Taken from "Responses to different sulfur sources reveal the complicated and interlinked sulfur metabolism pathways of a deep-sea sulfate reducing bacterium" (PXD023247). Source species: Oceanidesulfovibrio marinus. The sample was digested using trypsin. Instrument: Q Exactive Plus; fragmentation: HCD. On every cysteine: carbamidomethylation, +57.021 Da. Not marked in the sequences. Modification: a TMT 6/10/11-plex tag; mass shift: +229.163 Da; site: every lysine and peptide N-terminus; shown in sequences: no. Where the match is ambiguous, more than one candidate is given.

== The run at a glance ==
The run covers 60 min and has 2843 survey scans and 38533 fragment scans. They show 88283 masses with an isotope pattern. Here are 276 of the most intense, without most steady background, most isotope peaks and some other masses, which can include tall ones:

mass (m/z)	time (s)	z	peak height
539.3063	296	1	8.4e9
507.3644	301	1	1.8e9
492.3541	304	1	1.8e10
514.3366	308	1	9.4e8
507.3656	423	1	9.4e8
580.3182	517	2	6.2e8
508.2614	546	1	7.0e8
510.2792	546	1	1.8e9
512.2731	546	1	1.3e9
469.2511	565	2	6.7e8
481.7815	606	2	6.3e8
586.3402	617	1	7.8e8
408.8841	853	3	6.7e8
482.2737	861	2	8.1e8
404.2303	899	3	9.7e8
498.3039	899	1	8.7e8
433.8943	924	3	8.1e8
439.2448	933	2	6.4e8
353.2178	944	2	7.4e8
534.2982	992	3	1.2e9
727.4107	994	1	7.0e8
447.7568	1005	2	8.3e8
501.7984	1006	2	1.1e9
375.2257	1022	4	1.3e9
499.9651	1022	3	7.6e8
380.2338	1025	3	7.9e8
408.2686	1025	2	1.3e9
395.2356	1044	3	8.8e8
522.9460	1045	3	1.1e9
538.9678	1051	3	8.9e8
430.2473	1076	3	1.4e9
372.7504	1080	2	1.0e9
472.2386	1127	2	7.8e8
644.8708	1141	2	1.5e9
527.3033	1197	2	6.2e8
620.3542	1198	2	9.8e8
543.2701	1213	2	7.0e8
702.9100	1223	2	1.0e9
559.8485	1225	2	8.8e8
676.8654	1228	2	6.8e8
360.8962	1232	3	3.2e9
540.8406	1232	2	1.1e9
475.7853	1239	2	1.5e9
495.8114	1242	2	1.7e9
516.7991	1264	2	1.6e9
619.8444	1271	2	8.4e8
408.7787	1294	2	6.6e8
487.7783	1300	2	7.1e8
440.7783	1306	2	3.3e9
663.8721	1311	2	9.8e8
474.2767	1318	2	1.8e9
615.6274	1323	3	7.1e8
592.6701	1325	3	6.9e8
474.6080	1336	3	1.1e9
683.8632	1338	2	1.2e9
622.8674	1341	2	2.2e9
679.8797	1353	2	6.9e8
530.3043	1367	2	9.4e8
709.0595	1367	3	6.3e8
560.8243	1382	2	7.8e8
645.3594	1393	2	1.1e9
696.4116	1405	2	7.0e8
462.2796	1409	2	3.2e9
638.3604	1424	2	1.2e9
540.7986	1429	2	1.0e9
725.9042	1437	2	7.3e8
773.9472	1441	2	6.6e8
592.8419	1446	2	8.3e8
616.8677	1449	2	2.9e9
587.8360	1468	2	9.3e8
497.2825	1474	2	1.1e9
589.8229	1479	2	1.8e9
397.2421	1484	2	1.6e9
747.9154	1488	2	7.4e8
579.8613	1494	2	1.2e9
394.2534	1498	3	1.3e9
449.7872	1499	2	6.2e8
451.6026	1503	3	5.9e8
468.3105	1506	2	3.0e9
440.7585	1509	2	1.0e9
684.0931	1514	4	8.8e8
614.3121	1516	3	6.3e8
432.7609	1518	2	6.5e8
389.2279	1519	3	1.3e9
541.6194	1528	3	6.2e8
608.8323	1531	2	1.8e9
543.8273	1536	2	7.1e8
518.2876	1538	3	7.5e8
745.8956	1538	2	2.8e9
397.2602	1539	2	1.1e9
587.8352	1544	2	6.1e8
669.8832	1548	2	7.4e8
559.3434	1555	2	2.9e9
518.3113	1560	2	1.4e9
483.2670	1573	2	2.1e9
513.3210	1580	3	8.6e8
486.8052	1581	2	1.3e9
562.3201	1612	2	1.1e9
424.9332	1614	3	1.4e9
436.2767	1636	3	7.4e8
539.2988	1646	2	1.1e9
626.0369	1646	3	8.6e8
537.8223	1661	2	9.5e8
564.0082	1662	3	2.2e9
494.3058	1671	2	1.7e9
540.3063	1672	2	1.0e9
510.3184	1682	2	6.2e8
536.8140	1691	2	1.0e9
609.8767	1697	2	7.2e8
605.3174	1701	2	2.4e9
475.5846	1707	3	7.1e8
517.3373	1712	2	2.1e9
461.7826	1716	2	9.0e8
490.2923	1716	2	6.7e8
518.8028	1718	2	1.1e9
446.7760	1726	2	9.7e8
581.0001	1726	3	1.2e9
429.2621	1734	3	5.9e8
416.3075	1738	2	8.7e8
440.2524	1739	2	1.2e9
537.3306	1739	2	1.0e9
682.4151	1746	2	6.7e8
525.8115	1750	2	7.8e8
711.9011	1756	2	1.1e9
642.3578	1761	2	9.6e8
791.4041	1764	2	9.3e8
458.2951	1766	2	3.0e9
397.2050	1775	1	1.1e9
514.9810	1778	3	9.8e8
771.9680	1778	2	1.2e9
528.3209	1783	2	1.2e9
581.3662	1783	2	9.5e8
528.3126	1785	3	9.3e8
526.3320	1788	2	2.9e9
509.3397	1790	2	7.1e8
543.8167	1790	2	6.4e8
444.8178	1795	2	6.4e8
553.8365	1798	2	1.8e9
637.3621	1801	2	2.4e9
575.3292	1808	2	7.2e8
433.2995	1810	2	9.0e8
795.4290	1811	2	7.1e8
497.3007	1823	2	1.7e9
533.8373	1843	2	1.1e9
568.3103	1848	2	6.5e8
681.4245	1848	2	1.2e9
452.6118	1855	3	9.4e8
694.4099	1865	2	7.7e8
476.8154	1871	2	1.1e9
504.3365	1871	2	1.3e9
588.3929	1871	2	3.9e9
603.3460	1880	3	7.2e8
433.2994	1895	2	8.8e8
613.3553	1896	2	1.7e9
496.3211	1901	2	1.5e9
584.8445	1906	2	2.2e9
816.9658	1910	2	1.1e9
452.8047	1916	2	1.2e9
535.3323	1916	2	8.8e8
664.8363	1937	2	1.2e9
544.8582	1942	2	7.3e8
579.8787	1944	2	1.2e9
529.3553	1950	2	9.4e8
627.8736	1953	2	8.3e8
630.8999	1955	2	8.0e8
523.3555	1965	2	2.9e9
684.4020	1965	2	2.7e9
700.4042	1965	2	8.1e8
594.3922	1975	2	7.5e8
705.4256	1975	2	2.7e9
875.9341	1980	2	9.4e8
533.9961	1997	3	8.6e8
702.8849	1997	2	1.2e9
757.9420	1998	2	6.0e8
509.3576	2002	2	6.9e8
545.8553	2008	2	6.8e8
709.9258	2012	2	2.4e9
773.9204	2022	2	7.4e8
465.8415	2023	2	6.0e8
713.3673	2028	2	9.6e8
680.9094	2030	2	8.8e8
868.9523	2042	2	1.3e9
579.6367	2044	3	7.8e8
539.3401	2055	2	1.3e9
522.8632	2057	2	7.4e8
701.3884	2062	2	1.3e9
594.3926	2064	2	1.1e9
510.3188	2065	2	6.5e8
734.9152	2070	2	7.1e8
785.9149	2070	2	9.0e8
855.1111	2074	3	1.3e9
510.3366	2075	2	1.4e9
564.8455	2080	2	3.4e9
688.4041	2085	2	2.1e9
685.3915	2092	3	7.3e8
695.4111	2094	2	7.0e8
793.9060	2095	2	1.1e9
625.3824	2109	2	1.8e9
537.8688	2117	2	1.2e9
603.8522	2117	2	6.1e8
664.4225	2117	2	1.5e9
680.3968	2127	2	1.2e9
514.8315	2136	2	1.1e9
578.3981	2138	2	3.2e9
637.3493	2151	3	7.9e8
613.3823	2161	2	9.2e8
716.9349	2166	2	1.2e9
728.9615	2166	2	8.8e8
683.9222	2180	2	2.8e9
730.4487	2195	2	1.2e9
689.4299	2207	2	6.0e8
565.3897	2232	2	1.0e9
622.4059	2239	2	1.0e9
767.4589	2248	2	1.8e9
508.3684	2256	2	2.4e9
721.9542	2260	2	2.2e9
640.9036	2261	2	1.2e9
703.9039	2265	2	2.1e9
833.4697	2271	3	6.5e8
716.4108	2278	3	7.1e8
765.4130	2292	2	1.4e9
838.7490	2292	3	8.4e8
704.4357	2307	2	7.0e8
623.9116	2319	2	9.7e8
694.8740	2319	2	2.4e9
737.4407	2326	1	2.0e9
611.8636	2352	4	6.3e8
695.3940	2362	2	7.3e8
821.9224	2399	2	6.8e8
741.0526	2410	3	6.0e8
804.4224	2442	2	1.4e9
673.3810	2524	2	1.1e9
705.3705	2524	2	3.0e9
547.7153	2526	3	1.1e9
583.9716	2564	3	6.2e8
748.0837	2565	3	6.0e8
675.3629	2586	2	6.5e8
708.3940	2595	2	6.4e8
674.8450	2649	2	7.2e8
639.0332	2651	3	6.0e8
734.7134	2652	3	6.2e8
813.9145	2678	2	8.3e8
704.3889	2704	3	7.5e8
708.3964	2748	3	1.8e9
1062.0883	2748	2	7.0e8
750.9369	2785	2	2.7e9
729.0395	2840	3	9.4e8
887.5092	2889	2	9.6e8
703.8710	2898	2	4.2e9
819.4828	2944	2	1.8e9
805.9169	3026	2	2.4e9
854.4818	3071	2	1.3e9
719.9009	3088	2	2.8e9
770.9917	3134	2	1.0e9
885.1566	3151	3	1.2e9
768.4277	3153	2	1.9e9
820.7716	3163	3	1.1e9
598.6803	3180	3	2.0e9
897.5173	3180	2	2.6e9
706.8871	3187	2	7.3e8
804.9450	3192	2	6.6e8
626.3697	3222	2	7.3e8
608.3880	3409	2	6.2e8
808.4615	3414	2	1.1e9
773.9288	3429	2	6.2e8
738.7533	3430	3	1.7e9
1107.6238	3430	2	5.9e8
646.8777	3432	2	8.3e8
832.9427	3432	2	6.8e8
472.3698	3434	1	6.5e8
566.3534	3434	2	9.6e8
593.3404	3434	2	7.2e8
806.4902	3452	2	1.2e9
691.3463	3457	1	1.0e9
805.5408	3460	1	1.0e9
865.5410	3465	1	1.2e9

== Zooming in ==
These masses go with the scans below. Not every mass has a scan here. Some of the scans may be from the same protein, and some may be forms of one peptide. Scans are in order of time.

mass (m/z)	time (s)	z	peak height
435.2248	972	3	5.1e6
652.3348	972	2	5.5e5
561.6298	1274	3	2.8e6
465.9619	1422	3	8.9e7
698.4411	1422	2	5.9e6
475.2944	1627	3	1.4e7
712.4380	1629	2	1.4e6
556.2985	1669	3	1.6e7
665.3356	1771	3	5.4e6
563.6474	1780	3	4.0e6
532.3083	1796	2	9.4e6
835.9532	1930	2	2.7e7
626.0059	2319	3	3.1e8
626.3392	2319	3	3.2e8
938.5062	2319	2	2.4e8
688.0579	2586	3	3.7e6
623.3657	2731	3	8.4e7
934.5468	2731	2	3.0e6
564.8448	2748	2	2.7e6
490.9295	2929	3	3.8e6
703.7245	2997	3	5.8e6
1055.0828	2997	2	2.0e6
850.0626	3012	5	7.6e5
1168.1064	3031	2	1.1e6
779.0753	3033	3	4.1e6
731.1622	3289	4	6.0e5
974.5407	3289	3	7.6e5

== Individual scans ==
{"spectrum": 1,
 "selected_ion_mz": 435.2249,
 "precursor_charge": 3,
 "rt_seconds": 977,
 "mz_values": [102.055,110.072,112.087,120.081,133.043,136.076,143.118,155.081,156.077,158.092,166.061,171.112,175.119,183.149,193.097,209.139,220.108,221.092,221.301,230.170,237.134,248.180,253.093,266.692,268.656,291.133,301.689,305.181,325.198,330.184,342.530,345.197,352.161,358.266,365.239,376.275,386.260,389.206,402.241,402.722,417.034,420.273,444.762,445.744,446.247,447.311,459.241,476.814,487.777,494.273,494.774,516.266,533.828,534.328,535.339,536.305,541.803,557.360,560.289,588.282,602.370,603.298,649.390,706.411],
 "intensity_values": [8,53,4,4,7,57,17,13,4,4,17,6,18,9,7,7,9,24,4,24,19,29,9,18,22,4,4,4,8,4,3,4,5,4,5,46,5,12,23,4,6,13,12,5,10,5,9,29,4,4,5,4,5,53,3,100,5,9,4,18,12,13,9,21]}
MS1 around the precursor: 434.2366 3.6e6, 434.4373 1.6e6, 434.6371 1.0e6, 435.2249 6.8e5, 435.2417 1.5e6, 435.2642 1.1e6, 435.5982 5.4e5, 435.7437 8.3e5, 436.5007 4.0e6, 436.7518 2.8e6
Candidates, best first: {"DNELSGHFR": "90%"}
From: Response regulator (DQK91_14390, A0A6P1ZDE0)
Fragment matches: [(175.119, "y1"), (516.266, "y4"), (603.298, "y5"), (345.197, "b1"), (459.241, "b2"), (588.282, "b3"), (158.092, "y1-17"), (560.289, "a3"), (102.055, "imm. E"), (110.072, "imm. H"), (112.087, "imm. R-17"), (120.081, "imm. F"), (230.170, "intact tag")]

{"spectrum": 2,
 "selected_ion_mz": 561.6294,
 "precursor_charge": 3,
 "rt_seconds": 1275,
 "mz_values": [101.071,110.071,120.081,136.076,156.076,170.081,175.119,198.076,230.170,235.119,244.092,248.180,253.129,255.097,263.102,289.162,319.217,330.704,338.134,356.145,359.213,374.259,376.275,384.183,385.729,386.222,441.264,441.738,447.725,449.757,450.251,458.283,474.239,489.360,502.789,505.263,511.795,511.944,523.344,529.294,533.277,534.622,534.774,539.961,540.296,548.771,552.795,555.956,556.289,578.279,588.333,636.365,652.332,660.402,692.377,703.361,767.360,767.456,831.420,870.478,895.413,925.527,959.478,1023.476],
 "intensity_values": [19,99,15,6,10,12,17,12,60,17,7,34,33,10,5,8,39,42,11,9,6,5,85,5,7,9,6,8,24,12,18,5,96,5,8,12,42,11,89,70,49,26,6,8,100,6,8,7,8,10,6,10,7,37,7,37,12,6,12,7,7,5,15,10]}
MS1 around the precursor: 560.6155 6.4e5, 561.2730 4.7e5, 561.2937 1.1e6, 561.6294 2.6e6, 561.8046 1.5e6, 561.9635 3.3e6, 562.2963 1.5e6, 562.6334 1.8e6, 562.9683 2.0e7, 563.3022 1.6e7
Candidates, best first: {"M(ox)QFDQQHFK": "99%"}
From: Uncharacterized protein (E8L03_16585, A0ABX6NJP9)
Fragment matches: [(376.275, "y1"), (523.344, "y2"), (660.402, "y3"), (330.704, "y3^2"), (505.263, "b2"), (652.332, "b3"), (767.360, "b4"), (895.413, "b5"), (1023.476, "b6"), (386.222, "y4-17^2"), (450.251, "y5-17^2"), (441.264, "b2-64"), (588.333, "b3-64"), (703.361, "b4-64"), (831.420, "b5-64"), (959.478, "b6-64"), (540.296, "precursor-64^3"), (555.956, "precursor-17^3"), (101.071, "imm. Q"), (110.071, "imm. H"), (120.081, "imm. F"), (230.170, "intact tag"), (556.289, "precursor-17^3+i")]

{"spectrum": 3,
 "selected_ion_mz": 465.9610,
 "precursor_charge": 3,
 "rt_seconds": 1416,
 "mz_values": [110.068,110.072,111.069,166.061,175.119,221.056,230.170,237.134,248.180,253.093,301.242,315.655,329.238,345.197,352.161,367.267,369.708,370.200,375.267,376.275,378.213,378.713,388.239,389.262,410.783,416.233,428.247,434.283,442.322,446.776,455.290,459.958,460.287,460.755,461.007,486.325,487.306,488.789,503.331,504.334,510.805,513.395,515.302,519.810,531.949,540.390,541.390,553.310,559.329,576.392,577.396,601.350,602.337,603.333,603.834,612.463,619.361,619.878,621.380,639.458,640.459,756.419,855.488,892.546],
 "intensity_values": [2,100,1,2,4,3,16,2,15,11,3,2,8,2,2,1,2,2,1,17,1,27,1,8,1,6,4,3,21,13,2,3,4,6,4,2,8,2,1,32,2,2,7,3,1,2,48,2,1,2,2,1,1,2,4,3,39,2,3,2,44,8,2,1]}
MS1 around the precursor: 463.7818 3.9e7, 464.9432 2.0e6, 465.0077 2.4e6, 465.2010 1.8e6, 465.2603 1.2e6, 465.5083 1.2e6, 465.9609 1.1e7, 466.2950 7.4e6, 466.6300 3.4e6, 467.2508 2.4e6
Candidates, best first: {"VLVVHDQK": "99%"}
From: Radical SAM protein (E8L03_13095, A0ABX6NJF3)
Fragment matches: [(376.275, "y1"), (504.334, "y2"), (619.361, "y3"), (756.419, "y4"), (378.713, "y4^2"), (855.488, "y5"), (428.247, "y5^2"), (329.238, "b1"), (442.322, "b2"), (541.390, "b3"), (640.459, "b4"), (389.262, "b5^2"), (892.546, "b6"), (446.776, "b6^2"), (510.805, "b7^2"), (486.325, "y2-18"), (487.306, "y2-17"), (601.350, "y3-18"), (602.337, "y3-17"), (369.708, "y4-18^2"), (370.200, "y4-17^2"), (301.242, "a1"), (513.395, "a3"), (612.463, "a4"), (459.958, "precursor-18^3"), (460.287, "precursor-17^3"), (237.134, "VH internal"), (253.093, "HD internal"), (352.161, "VHD internal"), (110.072, "imm. H"), (230.170, "intact tag")]

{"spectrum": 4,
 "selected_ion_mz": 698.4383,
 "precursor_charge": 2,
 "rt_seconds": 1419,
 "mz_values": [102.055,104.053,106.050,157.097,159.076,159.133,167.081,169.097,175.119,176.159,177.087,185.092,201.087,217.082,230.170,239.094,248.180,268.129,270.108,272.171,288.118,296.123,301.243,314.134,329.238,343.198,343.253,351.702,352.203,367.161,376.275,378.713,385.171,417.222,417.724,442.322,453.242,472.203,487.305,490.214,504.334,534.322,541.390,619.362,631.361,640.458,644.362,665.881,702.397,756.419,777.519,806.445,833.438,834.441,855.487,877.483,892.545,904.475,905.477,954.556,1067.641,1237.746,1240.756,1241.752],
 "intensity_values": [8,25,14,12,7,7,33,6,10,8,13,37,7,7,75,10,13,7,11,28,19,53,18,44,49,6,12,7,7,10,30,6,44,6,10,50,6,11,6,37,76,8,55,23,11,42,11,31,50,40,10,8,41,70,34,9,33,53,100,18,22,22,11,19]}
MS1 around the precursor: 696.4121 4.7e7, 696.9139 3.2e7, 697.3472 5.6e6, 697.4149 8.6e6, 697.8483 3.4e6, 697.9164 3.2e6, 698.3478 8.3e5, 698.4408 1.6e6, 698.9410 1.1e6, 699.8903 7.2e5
Same neutral mass as scan 3, in a different charge state and at about the same time. The peaks in common include that scan's b4, b6, y1, y2, y3, y4, y4^2 and y5.
Candidates, best first: {"VLVVHDQK": "99%"}
From: Radical SAM protein (E8L03_13095, A0ABX6NJF3)
Fragment matches: [(376.275, "y1"), (504.334, "y2"), (619.362, "y3"), (756.419, "y4"), (378.713, "y4^2"), (855.487, "y5"), (954.556, "y6"), (1067.641, "y7"), (534.322, "y7^2"), (329.238, "b1"), (442.322, "b2"), (541.390, "b3"), (640.458, "b4"), (777.519, "b5"), (892.545, "b6"), (487.305, "y2-17"), (301.243, "a1"), (230.170, "intact tag")]

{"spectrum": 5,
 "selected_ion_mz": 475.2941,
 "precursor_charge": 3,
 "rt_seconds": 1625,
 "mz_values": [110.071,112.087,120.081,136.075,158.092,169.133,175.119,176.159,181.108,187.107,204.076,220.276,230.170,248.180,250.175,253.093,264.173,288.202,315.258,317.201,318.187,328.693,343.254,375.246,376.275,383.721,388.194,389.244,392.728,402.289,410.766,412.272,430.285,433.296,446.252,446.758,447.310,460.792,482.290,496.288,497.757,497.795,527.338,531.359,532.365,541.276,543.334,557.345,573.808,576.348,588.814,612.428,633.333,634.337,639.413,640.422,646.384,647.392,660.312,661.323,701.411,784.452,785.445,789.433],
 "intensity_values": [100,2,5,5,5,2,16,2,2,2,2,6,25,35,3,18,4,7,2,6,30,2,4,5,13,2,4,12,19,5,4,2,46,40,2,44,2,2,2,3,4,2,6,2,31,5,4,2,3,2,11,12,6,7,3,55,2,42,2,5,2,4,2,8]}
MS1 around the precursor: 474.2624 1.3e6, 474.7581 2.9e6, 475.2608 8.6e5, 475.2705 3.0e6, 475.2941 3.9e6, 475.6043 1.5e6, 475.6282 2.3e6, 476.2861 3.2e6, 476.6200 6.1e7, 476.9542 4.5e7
Candidates, best first: {"SIPLHDVGK": "99%"}
From: Response regulator (DQK91_14390, A0A6P1ZDE0)
Fragment matches: [(376.275, "y1"), (433.296, "y2"), (532.365, "y3"), (647.392, "y4"), (784.452, "y5"), (392.728, "y5^2"), (497.795, "y7^2"), (317.201, "b1"), (430.285, "b2"), (527.338, "b3"), (640.422, "b4"), (389.244, "b5^2"), (446.758, "b6^2"), (496.288, "b7^2"), (383.721, "y5-18^2"), (412.272, "b2-18"), (402.289, "a2"), (612.428, "a4"), (253.093, "HD internal"), (110.071, "imm. H"), (230.170, "intact tag")]

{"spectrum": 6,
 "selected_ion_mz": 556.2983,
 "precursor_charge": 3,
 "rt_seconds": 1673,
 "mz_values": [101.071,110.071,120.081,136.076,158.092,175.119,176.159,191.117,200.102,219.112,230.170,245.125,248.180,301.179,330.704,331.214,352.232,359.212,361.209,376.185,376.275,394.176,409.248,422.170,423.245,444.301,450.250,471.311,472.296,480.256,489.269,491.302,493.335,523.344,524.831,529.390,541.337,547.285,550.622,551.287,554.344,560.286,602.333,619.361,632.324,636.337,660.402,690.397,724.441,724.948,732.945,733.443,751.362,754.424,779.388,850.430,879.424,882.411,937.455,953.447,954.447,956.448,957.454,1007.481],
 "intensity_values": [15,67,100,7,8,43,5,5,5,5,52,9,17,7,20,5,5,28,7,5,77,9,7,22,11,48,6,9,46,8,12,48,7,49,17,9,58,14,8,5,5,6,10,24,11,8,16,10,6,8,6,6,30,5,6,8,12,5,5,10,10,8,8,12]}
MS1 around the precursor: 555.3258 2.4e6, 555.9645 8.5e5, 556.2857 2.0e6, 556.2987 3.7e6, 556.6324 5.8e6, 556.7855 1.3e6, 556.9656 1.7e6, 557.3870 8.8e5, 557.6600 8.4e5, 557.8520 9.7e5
Against scan 2, the neutral mass is about 15.99 Da lighter. The peaks in common include scan 2's y1, y2, y3 and y3^2. Shifted by that mass: that scan's b2 to 489.269, b3 to 636.337, b4 to 751.362, b5 to 879.424, b6 to 1007.481.
Candidates, best first: {"MQFDQQHFK": "99%"}
From: Uncharacterized protein (E8L03_16585, A0ABX6NJP9)
Fragment matches: [(376.275, "y1"), (523.344, "y2"), (660.402, "y3"), (330.704, "y3^2"), (361.209, "b1"), (489.269, "b2"), (636.337, "b3"), (751.362, "b4"), (879.424, "b5"), (1007.481, "b6"), (450.250, "y5-17^2"), (550.622, "precursor-17^3"), (101.071, "imm. Q"), (110.071, "imm. H"), (120.081, "imm. F"), (230.170, "intact tag")]

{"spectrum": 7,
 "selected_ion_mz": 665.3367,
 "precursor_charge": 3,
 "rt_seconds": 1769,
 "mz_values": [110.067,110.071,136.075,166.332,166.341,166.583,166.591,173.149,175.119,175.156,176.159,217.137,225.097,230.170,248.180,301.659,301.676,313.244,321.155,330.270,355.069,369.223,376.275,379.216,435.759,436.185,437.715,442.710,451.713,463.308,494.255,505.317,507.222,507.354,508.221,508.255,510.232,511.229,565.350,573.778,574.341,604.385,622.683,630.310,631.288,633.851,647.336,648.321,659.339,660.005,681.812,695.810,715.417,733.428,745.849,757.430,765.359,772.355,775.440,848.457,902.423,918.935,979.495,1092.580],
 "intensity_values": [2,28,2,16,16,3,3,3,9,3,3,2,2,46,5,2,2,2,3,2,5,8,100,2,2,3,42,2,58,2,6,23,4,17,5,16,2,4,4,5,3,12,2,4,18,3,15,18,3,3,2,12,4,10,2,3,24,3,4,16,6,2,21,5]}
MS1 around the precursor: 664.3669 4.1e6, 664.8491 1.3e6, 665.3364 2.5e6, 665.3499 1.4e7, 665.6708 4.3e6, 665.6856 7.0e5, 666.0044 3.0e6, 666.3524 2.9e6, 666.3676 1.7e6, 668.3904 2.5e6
Candidates, best first: {"EYQDHLMDEVEK": "99%"}
From: Response regulator (DQK91_14390, A0A6P1ZDE0)
Fragment matches: [(376.275, "y1"), (505.317, "y2"), (604.385, "y3"), (733.428, "y4"), (848.457, "y5"), (979.495, "y6"), (1092.580, "y7"), (765.359, "b4"), (902.423, "b5"), (451.713, "b5^2"), (508.255, "b6^2"), (573.778, "b7^2"), (631.288, "b8^2"), (695.810, "b9^2"), (715.417, "y4-18"), (442.710, "b5-18^2"), (110.071, "imm. H"), (136.075, "imm. Y"), (230.170, "intact tag")]

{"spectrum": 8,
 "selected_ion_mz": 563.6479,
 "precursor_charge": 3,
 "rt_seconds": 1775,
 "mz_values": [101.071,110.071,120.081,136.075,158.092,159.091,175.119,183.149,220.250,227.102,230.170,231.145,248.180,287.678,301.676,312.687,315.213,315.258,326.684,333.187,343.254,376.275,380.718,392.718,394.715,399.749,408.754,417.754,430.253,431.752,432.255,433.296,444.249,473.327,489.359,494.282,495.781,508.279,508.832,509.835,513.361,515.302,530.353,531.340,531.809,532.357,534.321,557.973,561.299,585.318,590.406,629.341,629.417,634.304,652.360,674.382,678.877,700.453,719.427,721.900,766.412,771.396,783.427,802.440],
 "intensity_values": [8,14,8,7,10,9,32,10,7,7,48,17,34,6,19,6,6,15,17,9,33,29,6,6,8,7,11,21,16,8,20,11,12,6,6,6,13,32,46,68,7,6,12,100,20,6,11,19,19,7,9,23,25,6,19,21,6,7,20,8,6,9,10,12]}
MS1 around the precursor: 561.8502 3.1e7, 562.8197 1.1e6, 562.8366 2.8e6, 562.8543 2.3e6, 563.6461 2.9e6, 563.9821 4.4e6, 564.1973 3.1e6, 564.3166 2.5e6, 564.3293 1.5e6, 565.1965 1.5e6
Candidates, best first: {"RSEWVQLEVTGR": "99%"}
From: Radical SAM protein (E8L03_13095, A0ABX6NJF3)
Fragment matches: [(175.119, "y1"), (333.187, "y3"), (432.255, "y4"), (561.299, "y5"), (674.382, "y6"), (802.440, "y7"), (301.676, "b3^2"), (394.715, "b4^2"), (444.249, "b5^2"), (508.279, "b6^2"), (629.341, "b8^2"), (678.877, "b9^2"), (158.092, "y1-17"), (392.718, "y7-18^2"), (585.318, "b3-17"), (771.396, "b4-17"), (557.973, "precursor-17^3"), (101.071, "imm. Q"), (159.091, "imm. W"), (230.170, "intact tag")]

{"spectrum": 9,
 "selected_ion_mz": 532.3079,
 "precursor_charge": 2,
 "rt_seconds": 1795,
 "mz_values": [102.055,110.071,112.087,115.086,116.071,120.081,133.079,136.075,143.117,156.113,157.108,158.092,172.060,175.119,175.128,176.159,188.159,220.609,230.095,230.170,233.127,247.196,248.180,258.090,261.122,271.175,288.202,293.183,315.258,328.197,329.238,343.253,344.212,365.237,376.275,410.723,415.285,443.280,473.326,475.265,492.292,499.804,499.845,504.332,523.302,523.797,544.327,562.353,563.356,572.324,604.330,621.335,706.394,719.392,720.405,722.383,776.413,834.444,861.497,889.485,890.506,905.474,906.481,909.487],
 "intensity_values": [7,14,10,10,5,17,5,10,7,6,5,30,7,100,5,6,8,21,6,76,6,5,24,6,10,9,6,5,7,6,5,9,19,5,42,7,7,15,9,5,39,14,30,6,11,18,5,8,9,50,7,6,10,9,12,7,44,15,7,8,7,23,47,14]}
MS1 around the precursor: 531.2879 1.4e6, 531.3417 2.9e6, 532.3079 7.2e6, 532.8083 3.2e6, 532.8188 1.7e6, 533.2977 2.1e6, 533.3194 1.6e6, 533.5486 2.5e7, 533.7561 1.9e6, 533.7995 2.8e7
Candidates, best first: {"NVEFGLR": "99%"}
From: ABC transporter ATP-binding protein (DQK91_08000, A0A6P1ZIA8)
Fragment matches: [(175.119, "y1"), (288.202, "y2"), (492.292, "y4"), (621.335, "y5"), (720.405, "y6"), (344.212, "b1"), (443.280, "b2"), (572.324, "b3"), (719.392, "b4"), (776.413, "b5"), (157.108, "y1-18"), (158.092, "y1-17"), (271.175, "y2-17"), (328.197, "y3-17"), (475.265, "y4-17"), (415.285, "a2"), (544.327, "a3"), (523.302, "precursor-18^2"), (523.797, "precursor-17^2"), (102.055, "imm. E"), (112.087, "imm. R-17"), (120.081, "imm. F"), (230.170, "intact tag")]

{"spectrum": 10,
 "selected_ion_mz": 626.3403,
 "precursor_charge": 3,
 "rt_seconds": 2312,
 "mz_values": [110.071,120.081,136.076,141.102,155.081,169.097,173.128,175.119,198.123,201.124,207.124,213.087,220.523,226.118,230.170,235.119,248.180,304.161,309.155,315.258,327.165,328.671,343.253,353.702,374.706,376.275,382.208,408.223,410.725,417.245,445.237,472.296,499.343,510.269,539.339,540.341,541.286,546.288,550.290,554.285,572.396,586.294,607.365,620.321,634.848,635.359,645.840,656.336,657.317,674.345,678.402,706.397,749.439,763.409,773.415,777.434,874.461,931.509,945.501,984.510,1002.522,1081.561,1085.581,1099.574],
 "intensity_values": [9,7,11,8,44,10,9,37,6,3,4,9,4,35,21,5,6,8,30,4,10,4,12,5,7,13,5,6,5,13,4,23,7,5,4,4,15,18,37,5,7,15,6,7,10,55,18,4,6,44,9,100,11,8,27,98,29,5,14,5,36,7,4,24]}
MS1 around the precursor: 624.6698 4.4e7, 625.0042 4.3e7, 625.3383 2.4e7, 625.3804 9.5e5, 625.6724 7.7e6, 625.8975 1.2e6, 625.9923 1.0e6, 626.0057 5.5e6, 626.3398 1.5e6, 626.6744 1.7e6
Candidates, best first: {"LEYAAPGATVQELER picked at isotope +1": "99%"}
From: Small ribosomal subunit protein bS6 (rpsF, A0A6P1ZKC4)
Fragment matches: [(175.119, "y1"), (304.161, "y2"), (417.245, "y3"), (546.288, "y4"), (674.345, "y5"), (773.415, "y6"), (874.461, "y7"), (945.501, "y8"), (1002.522, "y9"), (1099.574, "y10"), (550.290, "y10^2"), (343.253, "b1"), (472.296, "b2"), (635.359, "b3"), (706.397, "b4"), (777.434, "b5"), (931.509, "b7"), (656.336, "y5-18"), (657.317, "y5-17"), (328.671, "y5-18^2"), (984.510, "y9-18"), (1081.561, "y10-18"), (541.286, "y10-18^2"), (1085.581, "b9-18"), (315.258, "a1"), (607.365, "a3"), (678.402, "a4"), (749.439, "a5"), (141.102, "AP-28 internal"), (155.081, "PG internal"), (169.097, "AP internal"), (173.128, "TV-28 internal"), (201.124, "TV internal"), (226.118, "APG internal"), (327.165, "PGAT internal"), (136.076, "imm. Y"), (230.170, "intact tag")]

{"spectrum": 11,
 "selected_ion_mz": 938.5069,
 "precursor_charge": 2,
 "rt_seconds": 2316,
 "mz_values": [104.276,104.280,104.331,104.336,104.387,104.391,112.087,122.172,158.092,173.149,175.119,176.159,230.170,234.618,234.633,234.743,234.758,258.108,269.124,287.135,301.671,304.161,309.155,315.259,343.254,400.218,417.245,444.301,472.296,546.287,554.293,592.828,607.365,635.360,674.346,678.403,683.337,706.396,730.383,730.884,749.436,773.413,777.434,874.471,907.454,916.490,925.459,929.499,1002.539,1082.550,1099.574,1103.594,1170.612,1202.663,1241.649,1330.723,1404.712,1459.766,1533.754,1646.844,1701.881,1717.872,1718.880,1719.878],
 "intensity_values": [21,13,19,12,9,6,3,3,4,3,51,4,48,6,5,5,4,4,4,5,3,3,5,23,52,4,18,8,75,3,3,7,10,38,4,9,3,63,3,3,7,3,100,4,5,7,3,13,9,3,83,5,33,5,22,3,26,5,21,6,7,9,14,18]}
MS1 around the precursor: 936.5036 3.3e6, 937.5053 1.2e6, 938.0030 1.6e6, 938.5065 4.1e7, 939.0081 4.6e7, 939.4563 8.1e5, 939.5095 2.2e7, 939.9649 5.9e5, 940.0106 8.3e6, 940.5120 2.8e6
Candidates, best first: {"LEYAAPGATVQELER": "99%"}
From: Small ribosomal subunit protein bS6 (rpsF, A0A6P1ZKC4)
Fragment matches: [(175.119, "y1"), (304.161, "y2"), (417.245, "y3"), (546.287, "y4"), (674.346, "y5"), (773.413, "y6"), (1099.574, "y10"), (1170.612, "y11"), (1241.649, "y12"), (1404.712, "y13"), (1533.754, "y14"), (343.254, "b1"), (472.296, "b2"), (635.360, "b3"), (706.396, "b4"), (777.434, "b5"), (1002.539, "b8"), (1103.594, "b9"), (1202.663, "b10"), (1330.723, "b11"), (1459.766, "b12"), (1701.881, "b14"), (158.092, "y1-17"), (287.135, "y2-17"), (400.218, "y3-17"), (1082.550, "y10-17"), (315.259, "a1"), (444.301, "a2"), (607.365, "a3"), (678.403, "a4"), (749.436, "a5"), (929.499, "precursor-18^2"), (258.108, "QE internal"), (554.293, "PGATVQ internal"), (112.087, "imm. R-17"), (230.170, "intact tag")]

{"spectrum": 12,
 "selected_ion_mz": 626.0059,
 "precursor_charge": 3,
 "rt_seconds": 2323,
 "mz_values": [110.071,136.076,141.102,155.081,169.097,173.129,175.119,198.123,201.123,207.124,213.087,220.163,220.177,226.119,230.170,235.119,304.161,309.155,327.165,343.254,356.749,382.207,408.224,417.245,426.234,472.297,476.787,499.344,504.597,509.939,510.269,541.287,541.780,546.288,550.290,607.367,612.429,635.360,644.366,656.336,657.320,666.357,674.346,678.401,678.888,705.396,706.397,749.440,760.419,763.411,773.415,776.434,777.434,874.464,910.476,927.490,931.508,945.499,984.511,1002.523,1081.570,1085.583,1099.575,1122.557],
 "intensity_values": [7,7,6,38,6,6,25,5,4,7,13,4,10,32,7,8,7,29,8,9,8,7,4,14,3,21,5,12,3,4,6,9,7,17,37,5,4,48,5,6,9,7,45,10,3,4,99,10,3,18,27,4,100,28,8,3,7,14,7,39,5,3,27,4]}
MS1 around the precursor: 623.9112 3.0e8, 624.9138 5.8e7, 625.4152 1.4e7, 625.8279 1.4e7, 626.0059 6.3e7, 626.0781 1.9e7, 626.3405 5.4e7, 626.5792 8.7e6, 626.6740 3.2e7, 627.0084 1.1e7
Same neutral mass as scan 11, in a different charge state and at about the same time. The peaks in common include scan 11's b5, y1, y2, y3, y4, y5, y6 and y10.
Candidates, best first: {"LEYAAPGATVQELER": "99%"}
From: Small ribosomal subunit protein bS6 (rpsF, A0A6P1ZKC4)
Fragment matches: [(175.119, "y1"), (304.161, "y2"), (417.245, "y3"), (546.288, "y4"), (674.346, "y5"), (773.415, "y6"), (874.464, "y7"), (945.499, "y8"), (1002.523, "y9"), (1099.575, "y10"), (550.290, "y10^2"), (343.254, "b1"), (472.297, "b2"), (635.360, "b3"), (706.397, "b4"), (777.434, "b5"), (931.508, "b7"), (656.336, "y5-18"), (657.320, "y5-17"), (927.490, "y8-18"), (984.511, "y9-18"), (1081.570, "y10-18"), (541.287, "y10-18^2"), (541.780, "y10-17^2"), (1085.583, "b9-18"), (607.367, "a3"), (678.401, "a4"), (749.440, "a5"), (141.102, "AP-28 internal"), (155.081, "PG internal"), (169.097, "AP internal"), (173.129, "TV-28 internal"), (201.123, "TV internal"), (226.119, "APG internal"), (327.165, "PGAT internal"), (426.234, "PGATV internal"), (136.076, "imm. Y"), (230.170, "intact tag")]

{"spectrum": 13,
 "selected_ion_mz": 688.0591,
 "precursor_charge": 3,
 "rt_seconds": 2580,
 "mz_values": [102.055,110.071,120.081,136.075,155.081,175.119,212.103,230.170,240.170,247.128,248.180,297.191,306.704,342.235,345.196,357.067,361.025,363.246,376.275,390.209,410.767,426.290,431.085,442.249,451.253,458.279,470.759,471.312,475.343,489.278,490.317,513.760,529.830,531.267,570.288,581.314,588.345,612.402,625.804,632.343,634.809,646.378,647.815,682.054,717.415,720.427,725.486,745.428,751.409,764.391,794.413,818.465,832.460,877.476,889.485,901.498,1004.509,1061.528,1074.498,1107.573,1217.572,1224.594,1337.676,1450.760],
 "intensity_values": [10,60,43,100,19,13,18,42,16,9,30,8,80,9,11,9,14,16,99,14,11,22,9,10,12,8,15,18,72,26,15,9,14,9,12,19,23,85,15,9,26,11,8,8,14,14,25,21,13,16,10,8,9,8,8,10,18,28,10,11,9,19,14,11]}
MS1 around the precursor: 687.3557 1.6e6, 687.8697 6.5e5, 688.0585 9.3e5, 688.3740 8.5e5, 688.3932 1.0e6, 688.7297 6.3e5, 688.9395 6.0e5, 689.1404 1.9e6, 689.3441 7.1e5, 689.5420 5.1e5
Candidates, best first: {"DISSLSGN(deam)GYLIHVK": "99%"}
From: Uncharacterized protein (E8L03_16585, A0ABX6NJP9)
Fragment matches: [(376.275, "y1"), (475.343, "y2"), (612.402, "y3"), (306.704, "y3^2"), (725.486, "y4"), (363.246, "y4^2"), (529.830, "y7^2"), (345.196, "b1"), (458.279, "b2"), (632.343, "b4"), (745.428, "b5"), (832.460, "b6"), (889.485, "b7"), (1004.509, "b8"), (1061.528, "b9"), (1224.594, "b10"), (1337.676, "b11"), (1450.760, "b12"), (794.413, "b13^2"), (682.054, "precursor-18^3"), (110.071, "imm. H"), (136.075, "imm. Y"), (230.170, "intact tag")]

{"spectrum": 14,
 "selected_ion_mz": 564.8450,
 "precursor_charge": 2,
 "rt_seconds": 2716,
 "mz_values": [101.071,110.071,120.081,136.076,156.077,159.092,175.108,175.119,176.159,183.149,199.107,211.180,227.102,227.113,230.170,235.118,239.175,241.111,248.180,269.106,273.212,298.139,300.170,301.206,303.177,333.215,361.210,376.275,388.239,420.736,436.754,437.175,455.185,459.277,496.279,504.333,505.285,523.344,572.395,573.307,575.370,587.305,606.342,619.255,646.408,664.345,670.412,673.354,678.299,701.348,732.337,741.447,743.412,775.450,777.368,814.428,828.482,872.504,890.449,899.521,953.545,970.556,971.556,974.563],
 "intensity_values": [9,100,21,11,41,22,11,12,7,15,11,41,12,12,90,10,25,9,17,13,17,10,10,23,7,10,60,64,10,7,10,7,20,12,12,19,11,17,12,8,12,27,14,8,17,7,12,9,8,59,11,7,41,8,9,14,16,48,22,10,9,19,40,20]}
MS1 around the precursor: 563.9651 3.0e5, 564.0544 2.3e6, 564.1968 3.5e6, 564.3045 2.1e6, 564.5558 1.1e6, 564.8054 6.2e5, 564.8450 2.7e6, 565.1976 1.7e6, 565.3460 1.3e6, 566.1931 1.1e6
Candidates, best first: not identified
Seems to contain ions of: MPENILWMHPEAAQK, charge 4, m/z 564.05; its peaks: y1 376.275, y2 504.333, y3 575.370, b3 587.305, y4 646.408, b4 701.348, y5 775.450, b5 814.428, y6 872.504

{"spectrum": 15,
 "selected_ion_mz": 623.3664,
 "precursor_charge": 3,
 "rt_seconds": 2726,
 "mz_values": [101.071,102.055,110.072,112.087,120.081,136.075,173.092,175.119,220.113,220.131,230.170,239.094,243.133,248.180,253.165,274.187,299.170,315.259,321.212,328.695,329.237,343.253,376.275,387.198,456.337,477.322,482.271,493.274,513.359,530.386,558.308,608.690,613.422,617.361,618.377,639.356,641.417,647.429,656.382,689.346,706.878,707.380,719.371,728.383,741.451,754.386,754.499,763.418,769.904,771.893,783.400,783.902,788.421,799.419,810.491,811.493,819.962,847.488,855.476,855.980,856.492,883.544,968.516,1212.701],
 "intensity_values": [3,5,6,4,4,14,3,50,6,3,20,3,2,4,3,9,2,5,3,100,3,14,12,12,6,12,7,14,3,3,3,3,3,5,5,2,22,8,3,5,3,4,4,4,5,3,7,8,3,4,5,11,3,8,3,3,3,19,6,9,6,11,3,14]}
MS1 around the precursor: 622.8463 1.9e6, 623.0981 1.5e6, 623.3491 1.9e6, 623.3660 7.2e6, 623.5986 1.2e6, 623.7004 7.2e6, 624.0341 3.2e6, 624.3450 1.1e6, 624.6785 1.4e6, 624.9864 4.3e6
Candidates, best first: {"IIGQIELTDLRPDR": "99%"}
From: Radical SAM protein (E8L03_13095, A0ABX6NJF3)
Fragment matches: [(175.119, "y1"), (387.198, "y3"), (656.382, "y5"), (328.695, "y5^2"), (493.274, "y8^2"), (706.878, "y12^2"), (763.418, "y13^2"), (343.253, "b1"), (456.337, "b2"), (513.359, "b3"), (641.417, "b4"), (754.499, "b5"), (883.544, "b6"), (1212.701, "b9"), (741.451, "b11^2"), (847.488, "b13^2"), (639.356, "y5-17"), (754.386, "y6-17"), (968.516, "y8-17"), (315.259, "a1"), (613.422, "a4"), (617.361, "precursor-18^3"), (243.133, "IE internal"), (299.170, "IGQ internal"), (482.271, "DLRP internal"), (101.071, "imm. Q"), (102.055, "imm. E"), (112.087, "imm. R-17"), (230.170, "intact tag"), (707.380, "y12^2+i")]
Probably mixed in: NVDMVLVAHDNQIYGLTK, charge 4, m/z 622.85; its peaks: y1 376.275, y2 477.322, b3 558.308, y4 647.429, b4 689.346, b5 788.421, y5 810.491

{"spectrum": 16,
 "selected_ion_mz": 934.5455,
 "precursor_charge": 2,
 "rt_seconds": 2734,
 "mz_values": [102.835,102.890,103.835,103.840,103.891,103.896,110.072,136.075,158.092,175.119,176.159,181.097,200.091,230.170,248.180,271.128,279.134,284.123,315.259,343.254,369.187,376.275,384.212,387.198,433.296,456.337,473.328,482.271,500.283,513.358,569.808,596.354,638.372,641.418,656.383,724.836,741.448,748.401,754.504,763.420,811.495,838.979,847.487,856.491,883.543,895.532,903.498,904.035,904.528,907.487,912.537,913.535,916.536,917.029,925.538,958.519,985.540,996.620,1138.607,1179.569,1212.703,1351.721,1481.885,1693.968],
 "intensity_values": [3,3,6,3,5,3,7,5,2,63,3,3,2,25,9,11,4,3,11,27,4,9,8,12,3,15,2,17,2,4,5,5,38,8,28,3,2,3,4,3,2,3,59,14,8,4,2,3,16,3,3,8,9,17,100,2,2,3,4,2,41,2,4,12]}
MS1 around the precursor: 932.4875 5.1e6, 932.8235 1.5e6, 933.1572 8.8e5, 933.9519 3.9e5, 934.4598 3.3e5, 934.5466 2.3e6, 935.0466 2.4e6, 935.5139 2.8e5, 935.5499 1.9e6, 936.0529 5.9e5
The same neutral mass as scan 15, in a different charge state and at about the same time. The peaks in common include scan 15's b6, b9, b11^2, b13^2, y1, y3, y5 and y13^2.
Candidates, best first: {"IIGQIELTDLRPDR": "99%"}
From: Radical SAM protein (E8L03_13095, A0ABX6NJF3)
Fragment matches: [(175.119, "y1"), (387.198, "y3"), (656.383, "y5"), (985.540, "y8"), (763.420, "y13^2"), (343.254, "b1"), (456.337, "b2"), (513.358, "b3"), (641.418, "b4"), (754.504, "b5"), (883.543, "b6"), (996.620, "b7"), (1212.703, "b9"), (1481.885, "b11"), (741.448, "b11^2"), (1693.968, "b13"), (847.487, "b13^2"), (158.092, "y1-17"), (369.187, "y3-18"), (638.372, "y5-18"), (838.979, "b13-17^2"), (315.259, "a1"), (925.538, "precursor-18^2"), (482.271, "DLRP internal"), (230.170, "intact tag")]

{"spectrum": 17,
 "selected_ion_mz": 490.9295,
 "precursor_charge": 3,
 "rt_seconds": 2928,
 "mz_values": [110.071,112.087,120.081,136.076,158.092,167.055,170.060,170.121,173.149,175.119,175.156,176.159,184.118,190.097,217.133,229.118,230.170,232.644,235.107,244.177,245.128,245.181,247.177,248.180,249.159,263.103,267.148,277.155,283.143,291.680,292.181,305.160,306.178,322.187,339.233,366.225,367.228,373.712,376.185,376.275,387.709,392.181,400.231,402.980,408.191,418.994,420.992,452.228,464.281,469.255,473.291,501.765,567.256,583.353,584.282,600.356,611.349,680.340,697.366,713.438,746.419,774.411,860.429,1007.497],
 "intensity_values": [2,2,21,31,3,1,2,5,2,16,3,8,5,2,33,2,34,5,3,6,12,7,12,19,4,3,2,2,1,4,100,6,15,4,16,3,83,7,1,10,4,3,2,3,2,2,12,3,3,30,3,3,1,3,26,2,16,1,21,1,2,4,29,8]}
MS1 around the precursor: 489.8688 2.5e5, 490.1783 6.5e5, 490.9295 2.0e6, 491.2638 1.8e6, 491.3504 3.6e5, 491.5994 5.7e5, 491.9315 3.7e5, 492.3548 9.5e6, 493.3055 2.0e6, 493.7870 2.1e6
Candidates, best first: {"HPFYLDFFR": "99%"}
From: Response regulator (DQK91_14390, A0A6P1ZDE0)
Fragment matches: [(175.119, "y1"), (322.187, "y2"), (469.255, "y3"), (584.282, "y4"), (697.366, "y5"), (860.429, "y6"), (1007.497, "y7"), (367.228, "b1"), (184.118, "b1^2"), (464.281, "b2"), (232.644, "b2^2"), (611.349, "b3"), (306.178, "b3^2"), (774.411, "b4"), (387.709, "b4^2"), (501.765, "b6^2"), (158.092, "y1-17"), (305.160, "y2-17"), (452.228, "y3-17"), (567.256, "y4-17"), (680.340, "y5-17"), (339.233, "a1"), (583.353, "a3"), (746.419, "a4"), (217.133, "PF-28 internal"), (229.118, "LD internal"), (235.107, "DF-28 internal"), (245.128, "PF internal"), (249.159, "YL-28 internal"), (263.103, "DF internal"), (277.155, "YL internal"), (376.185, "LDF internal"), (392.181, "YLD internal"), (408.191, "PFY internal"), (110.071, "imm. H"), (112.087, "imm. R-17"), (120.081, "imm. F"), (136.076, "imm. Y"), (230.170, "intact tag")]

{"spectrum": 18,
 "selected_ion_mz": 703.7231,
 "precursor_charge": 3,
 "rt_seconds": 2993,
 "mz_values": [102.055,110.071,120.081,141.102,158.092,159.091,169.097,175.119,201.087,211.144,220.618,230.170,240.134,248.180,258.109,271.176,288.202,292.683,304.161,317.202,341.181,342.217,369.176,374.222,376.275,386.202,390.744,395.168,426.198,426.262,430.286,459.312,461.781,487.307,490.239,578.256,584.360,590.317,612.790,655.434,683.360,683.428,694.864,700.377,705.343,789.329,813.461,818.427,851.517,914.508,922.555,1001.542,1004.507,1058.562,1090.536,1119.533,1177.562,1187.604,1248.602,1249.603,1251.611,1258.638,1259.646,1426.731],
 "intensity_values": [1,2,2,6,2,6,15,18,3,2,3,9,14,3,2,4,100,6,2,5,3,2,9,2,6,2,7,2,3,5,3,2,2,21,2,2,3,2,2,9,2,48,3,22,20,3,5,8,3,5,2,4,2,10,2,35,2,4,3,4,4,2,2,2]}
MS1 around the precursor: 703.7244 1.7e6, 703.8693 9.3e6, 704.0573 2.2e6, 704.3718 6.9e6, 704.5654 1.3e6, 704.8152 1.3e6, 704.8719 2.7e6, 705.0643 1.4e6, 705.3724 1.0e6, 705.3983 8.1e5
Candidates, best first: {"SGLPVPAAEGSTLPLWER": "99%"}
From: Endonuclease MutS2 (mutS2, A0A6P1ZJC9)
Fragment matches: [(175.119, "y1"), (304.161, "y2"), (490.239, "y3"), (700.377, "y5"), (813.461, "y6"), (914.508, "y7"), (1001.542, "y8"), (1058.562, "y9"), (1187.604, "y10"), (1258.638, "y11"), (1426.731, "y13"), (317.202, "b1"), (374.222, "b2"), (487.307, "b3"), (584.360, "b4"), (683.428, "b5"), (851.517, "b7"), (922.555, "b8"), (158.092, "y1-17"), (459.312, "a3"), (655.434, "a5"), (240.134, "PAA internal"), (258.109, "AEG internal"), (369.176, "PAAE internal"), (426.198, "PAAEG internal"), (102.055, "imm. E"), (159.091, "imm. W"), (230.170, "intact tag"), (1259.646, "y11+i")]

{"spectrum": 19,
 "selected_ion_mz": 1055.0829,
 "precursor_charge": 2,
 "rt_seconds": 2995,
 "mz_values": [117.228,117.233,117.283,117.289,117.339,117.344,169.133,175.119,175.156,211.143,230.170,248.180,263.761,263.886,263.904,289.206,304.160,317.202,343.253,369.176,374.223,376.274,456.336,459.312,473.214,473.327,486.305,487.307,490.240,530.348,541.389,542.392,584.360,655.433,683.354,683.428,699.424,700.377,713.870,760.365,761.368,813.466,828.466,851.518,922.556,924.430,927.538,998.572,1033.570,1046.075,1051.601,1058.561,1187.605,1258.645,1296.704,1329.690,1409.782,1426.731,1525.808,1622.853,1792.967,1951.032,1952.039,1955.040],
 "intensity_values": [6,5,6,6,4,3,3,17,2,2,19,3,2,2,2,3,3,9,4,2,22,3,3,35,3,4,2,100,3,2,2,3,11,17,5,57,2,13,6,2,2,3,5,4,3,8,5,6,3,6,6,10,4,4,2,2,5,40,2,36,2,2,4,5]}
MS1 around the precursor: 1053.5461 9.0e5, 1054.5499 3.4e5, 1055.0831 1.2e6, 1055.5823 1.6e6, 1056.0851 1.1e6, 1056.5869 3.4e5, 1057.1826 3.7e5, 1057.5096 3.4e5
Same neutral mass as scan 18, in a different charge state and at about the same time. Shared peaks include scan 18's y2, y3, y5, y6, y9, y10, y11 and y13.
Candidates, best first: {"SGLPVPAAEGSTLPLWER": "99%"}
From: Endonuclease MutS2 (mutS2, A0A6P1ZJC9)
Fragment matches: [(175.119, "y1"), (304.160, "y2"), (490.240, "y3"), (700.377, "y5"), (813.466, "y6"), (1058.561, "y9"), (1187.605, "y10"), (1258.645, "y11"), (1329.690, "y12"), (1426.731, "y13"), (713.870, "y13^2"), (1525.808, "y14"), (1622.853, "y15"), (1792.967, "y17"), (317.202, "b1"), (374.223, "b2"), (487.307, "b3"), (584.360, "b4"), (683.428, "b5"), (851.518, "b7"), (922.556, "b8"), (1051.601, "b9"), (1296.704, "b12"), (1409.782, "b13"), (473.214, "y3-17"), (683.354, "y5-17"), (289.206, "a1"), (459.312, "a3"), (655.433, "a5"), (1046.075, "precursor-18^2"), (211.143, "LP internal"), (369.176, "PAAE internal"), (230.170, "intact tag")]

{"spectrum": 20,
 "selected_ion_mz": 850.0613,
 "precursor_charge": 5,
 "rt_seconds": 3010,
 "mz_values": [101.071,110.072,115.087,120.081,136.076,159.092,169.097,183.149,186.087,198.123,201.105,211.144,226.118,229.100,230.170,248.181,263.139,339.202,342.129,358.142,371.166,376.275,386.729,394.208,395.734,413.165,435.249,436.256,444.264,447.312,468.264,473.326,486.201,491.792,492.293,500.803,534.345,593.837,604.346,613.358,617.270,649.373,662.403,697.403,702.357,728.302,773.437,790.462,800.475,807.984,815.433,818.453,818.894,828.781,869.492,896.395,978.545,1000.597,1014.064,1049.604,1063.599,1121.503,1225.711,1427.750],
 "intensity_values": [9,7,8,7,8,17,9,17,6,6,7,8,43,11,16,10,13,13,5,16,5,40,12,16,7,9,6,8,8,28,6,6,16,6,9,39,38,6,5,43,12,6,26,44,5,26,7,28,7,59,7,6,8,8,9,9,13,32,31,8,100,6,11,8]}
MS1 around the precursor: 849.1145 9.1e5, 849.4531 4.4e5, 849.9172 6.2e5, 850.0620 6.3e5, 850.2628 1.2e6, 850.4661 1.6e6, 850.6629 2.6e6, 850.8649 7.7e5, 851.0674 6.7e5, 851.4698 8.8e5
Candidates, best first: {"VDISGVSLWAKPEDAVPMEQGGQPAPQPIQQSAK": "90%"}
From: Endonuclease MutS2 (mutS2, A0A6P1ZJC9)
Fragment matches: [(376.275, "y1"), (447.312, "y2"), (534.345, "y3"), (662.403, "y4"), (790.462, "y5"), (395.734, "y5^2"), (500.803, "y7^2"), (1225.711, "y9"), (613.358, "y9^2"), (697.403, "y11^2"), (818.453, "y14^2"), (444.264, "b2"), (800.475, "b6"), (807.984, "b11^2"), (978.545, "b14^2"), (1014.064, "b15^2"), (1063.599, "b16^2"), (773.437, "y5-17"), (386.729, "y5-18^2"), (492.293, "y7-17^2"), (869.492, "b7-18"), (169.097, "PA internal"), (183.149, "PI-28 internal"), (186.087, "QG internal"), (198.123, "QP-28 internal"), (201.105, "PM-28 internal"), (211.144, "PI internal"), (226.118, "QP internal"), (229.100, "PM internal"), (339.202, "QPI internal"), (342.129, "PED internal"), (358.142, "PME internal"), (371.166, "QGGQ internal"), (394.208, "QPAP internal"), (413.165, "PEDA internal"), (436.256, "PQPI internal"), (486.201, "PMEQ internal"), (604.346, "PAPQPI internal"), (101.071, "imm. Q"), (159.092, "imm. W"), (230.170, "intact tag")]

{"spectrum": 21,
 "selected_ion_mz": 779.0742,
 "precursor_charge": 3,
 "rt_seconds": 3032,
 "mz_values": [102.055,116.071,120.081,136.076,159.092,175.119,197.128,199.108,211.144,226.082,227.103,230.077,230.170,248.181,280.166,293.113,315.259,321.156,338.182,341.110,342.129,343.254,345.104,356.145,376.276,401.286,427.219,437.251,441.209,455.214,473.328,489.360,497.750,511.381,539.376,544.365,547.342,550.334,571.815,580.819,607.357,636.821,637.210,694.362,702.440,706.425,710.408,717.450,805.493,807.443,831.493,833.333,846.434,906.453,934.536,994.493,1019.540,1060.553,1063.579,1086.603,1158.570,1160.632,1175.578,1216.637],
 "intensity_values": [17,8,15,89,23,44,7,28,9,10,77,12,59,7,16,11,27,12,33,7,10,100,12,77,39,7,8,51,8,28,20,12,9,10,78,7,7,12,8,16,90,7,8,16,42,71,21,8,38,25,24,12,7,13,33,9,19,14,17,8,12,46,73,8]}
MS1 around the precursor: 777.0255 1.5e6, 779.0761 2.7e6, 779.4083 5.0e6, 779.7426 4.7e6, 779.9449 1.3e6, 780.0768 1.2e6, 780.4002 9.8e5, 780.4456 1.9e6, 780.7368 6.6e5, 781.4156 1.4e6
Candidates, best first: {"IPVYENDDPEEVVGIVYR": "99%"}
From: HlyC/CorC family transporter (E8L03_05680, A0ABX6NCX0)
Fragment matches: [(175.119, "y1"), (338.182, "y2"), (437.251, "y3"), (550.334, "y4"), (607.357, "y5"), (706.425, "y6"), (805.493, "y7"), (934.536, "y8"), (1063.579, "y9"), (1160.632, "y10"), (580.819, "y10^2"), (343.254, "b1"), (539.376, "b3"), (702.440, "b4"), (1060.553, "b7"), (1175.578, "b8"), (321.156, "y2-17"), (571.815, "y10-18^2"), (315.259, "a1"), (511.381, "a3"), (197.128, "PV internal"), (199.108, "PE-28 internal"), (227.103, "PE internal"), (230.077, "ND internal"), (293.113, "YE internal"), (342.129, "DPE internal"), (345.104, "NDD internal"), (356.145, "PEE internal"), (455.214, "PEEV internal"), (102.055, "imm. E"), (136.076, "imm. Y"), (230.170, "intact tag")]

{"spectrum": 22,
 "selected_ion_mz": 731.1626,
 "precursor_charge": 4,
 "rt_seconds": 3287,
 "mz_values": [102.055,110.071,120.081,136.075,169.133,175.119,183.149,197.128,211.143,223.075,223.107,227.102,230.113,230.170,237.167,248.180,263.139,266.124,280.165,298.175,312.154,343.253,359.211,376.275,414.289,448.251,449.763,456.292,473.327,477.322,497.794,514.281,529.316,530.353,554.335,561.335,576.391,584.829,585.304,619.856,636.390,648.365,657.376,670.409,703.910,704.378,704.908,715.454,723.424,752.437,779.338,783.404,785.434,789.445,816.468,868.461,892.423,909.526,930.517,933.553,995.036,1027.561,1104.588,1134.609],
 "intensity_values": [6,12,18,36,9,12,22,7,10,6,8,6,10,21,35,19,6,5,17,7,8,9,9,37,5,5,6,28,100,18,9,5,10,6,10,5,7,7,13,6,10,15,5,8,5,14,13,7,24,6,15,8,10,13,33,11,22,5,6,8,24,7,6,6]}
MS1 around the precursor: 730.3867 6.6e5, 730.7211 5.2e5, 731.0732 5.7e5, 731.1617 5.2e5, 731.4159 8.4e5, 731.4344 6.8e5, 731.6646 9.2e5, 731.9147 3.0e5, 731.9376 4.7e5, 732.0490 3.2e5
Candidates, best first: {"IAQDAGLEIILHQPMEPISYPK": "99%"}
From: Divergent polysaccharide deacetylase family protein (E8L03_06140, A0ABX6NED5)
Fragment matches: [(376.275, "y1"), (473.327, "y2"), (237.167, "y2^2"), (636.390, "y3"), (723.424, "y4"), (933.553, "y6"), (343.253, "b1"), (414.289, "b2"), (657.376, "b4"), (785.434, "b6"), (1027.561, "b8"), (752.437, "b12^2"), (816.468, "b13^2"), (930.517, "b15^2"), (995.036, "b16^2"), (1134.609, "b19-18^2"), (183.149, "PI-28 internal"), (211.143, "PI internal"), (227.102, "EP internal"), (266.124, "HQ internal"), (280.165, "PIS-18 internal"), (298.175, "PIS internal"), (102.055, "imm. E"), (110.071, "imm. H"), (136.075, "imm. Y"), (230.170, "intact tag")]
Probably mixed in: DGFDDLPVDTVDIISVSR, charge 3, m/z 731.38; its peaks: y1 175.119, y4 448.251, y5 561.335, b5 779.338, y7 789.445, b6 892.423, y10 1104.588

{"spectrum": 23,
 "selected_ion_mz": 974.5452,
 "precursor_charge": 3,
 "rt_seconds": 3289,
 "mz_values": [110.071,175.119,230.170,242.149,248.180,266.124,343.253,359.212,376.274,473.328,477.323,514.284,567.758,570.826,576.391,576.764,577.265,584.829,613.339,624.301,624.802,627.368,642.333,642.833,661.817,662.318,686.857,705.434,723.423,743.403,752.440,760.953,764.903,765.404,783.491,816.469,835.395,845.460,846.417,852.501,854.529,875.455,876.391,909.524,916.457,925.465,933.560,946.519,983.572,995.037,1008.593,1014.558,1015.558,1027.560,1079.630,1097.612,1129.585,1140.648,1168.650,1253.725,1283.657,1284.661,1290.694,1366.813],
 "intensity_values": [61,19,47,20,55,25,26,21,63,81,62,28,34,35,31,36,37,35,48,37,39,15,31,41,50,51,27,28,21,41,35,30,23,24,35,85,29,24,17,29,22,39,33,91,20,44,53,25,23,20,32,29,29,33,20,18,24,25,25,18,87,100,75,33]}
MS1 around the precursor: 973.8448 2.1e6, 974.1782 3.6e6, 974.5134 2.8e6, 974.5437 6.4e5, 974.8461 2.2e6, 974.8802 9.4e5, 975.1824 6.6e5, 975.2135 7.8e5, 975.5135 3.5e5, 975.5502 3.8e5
The same neutral mass as scan 22, at another charge and at about the same time. Shared peaks include that scan's b8, b12^2, b13^2, b16^2, y1, y2, y4 and y6.
Candidates, best first: {"IAQDAGLEIILHQPMEPISYPK": "99%"}
From: Divergent polysaccharide deacetylase family protein (E8L03_06140, A0ABX6NED5)
Fragment matches: [(376.274, "y1"), (473.328, "y2"), (723.423, "y4"), (933.560, "y6"), (1290.694, "y9"), (1097.612, "y17^2"), (343.253, "b1"), (1027.560, "b8"), (1140.648, "b9"), (1253.725, "b10"), (1366.813, "b11"), (752.440, "b12^2"), (816.469, "b13^2"), (995.037, "b16^2"), (242.149, "AGL internal"), (110.071, "imm. H"), (230.170, "intact tag")]

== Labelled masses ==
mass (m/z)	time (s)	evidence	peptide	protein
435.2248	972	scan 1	DNELSGHFR	Response regulator (A0A6P1ZDE0)
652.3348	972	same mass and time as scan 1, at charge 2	DNELSGHFR	Response regulator (A0A6P1ZDE0)
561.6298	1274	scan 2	M(ox)QFDQQHFK	Uncharacterized protein (A0ABX6NJP9)
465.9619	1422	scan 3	VLVVHDQK	Radical SAM protein (A0ABX6NJF3)
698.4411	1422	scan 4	VLVVHDQK	Radical SAM protein (A0ABX6NJF3)
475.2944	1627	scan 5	SIPLHDVGK	Response regulator (A0A6P1ZDE0)
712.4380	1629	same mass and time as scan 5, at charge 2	SIPLHDVGK	Response regulator (A0A6P1ZDE0)
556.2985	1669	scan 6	MQFDQQHFK	Uncharacterized protein (A0ABX6NJP9)
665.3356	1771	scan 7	EYQDHLMDEVEK	Response regulator (A0A6P1ZDE0)
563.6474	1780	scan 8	RSEWVQLEVTGR	Radical SAM protein (A0ABX6NJF3)
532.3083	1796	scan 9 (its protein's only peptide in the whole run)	NVEFGLR	ABC transporter ATP-binding protein (A0A6P1ZIA8) (rests on one peptide)
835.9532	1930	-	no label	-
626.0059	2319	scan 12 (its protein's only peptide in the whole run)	LEYAAPGATVQELER	rpsF (rests on one peptide)
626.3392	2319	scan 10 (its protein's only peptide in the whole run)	LEYAAPGATVQELER picked at isotope +1	rpsF (rests on one peptide)
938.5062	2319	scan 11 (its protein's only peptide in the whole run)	LEYAAPGATVQELER	rpsF (rests on one peptide)
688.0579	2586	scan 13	DISSLSGN(deam)GYLIHVK	Uncharacterized protein (A0ABX6NJP9)
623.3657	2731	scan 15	IIGQIELTDLRPDR	Radical SAM protein (A0ABX6NJF3)
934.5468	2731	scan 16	IIGQIELTDLRPDR	Radical SAM protein (A0ABX6NJF3)
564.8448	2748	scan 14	no label	-
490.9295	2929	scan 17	HPFYLDFFR	Response regulator (A0A6P1ZDE0)
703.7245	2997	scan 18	SGLPVPAAEGSTLPLWER	mutS2
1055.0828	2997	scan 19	SGLPVPAAEGSTLPLWER	mutS2
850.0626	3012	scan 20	VDISGVSLWAKPEDAVPMEQGGQPAPQPIQQSAK	mutS2
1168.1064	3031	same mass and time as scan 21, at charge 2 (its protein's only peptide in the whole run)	IPVYENDDPEEVVGIVYR	HlyC/CorC family transporter (A0ABX6NCX0) (rests on one peptide)
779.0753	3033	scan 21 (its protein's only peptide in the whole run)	IPVYENDDPEEVVGIVYR	HlyC/CorC family transporter (A0ABX6NCX0) (rests on one peptide)
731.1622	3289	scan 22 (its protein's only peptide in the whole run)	IAQDAGLEIILHQPMEPISYPK	Divergent polysaccharide deacetylase family protein (A0ABX6NED5) (rests on one peptide)
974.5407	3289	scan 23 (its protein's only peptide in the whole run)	IAQDAGLEIILHQPMEPISYPK	Divergent polysaccharide deacetylase family protein (A0ABX6NED5) (rests on one peptide)

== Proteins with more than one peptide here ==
- Scans 1, 5, 7 and 17: 4 peptides of Response regulator (DQK91_14390, A0A6P1ZDE0). These scans cover residues 127-138, 162-170, 186-194 and 204-212 of its 363 residues.
- Scans 2, 6 and 13: 2 peptides of Uncharacterized protein (E8L03_16585, A0ABX6NJP9). These scans cover residues 1-9 and 150-164 of its 206 residues.
- Scans 3, 4, 8, 15 and 16: 3 peptides of Radical SAM protein (E8L03_13095, A0ABX6NJF3). These scans cover residues 66-87 and 135-146 of its 493 residues.
- Scans 18, 19 and 20: 2 peptides of Endonuclease MutS2 (mutS2, A0A6P1ZJC9). These scans cover residues 365-382 and 664-697 of its 790 residues.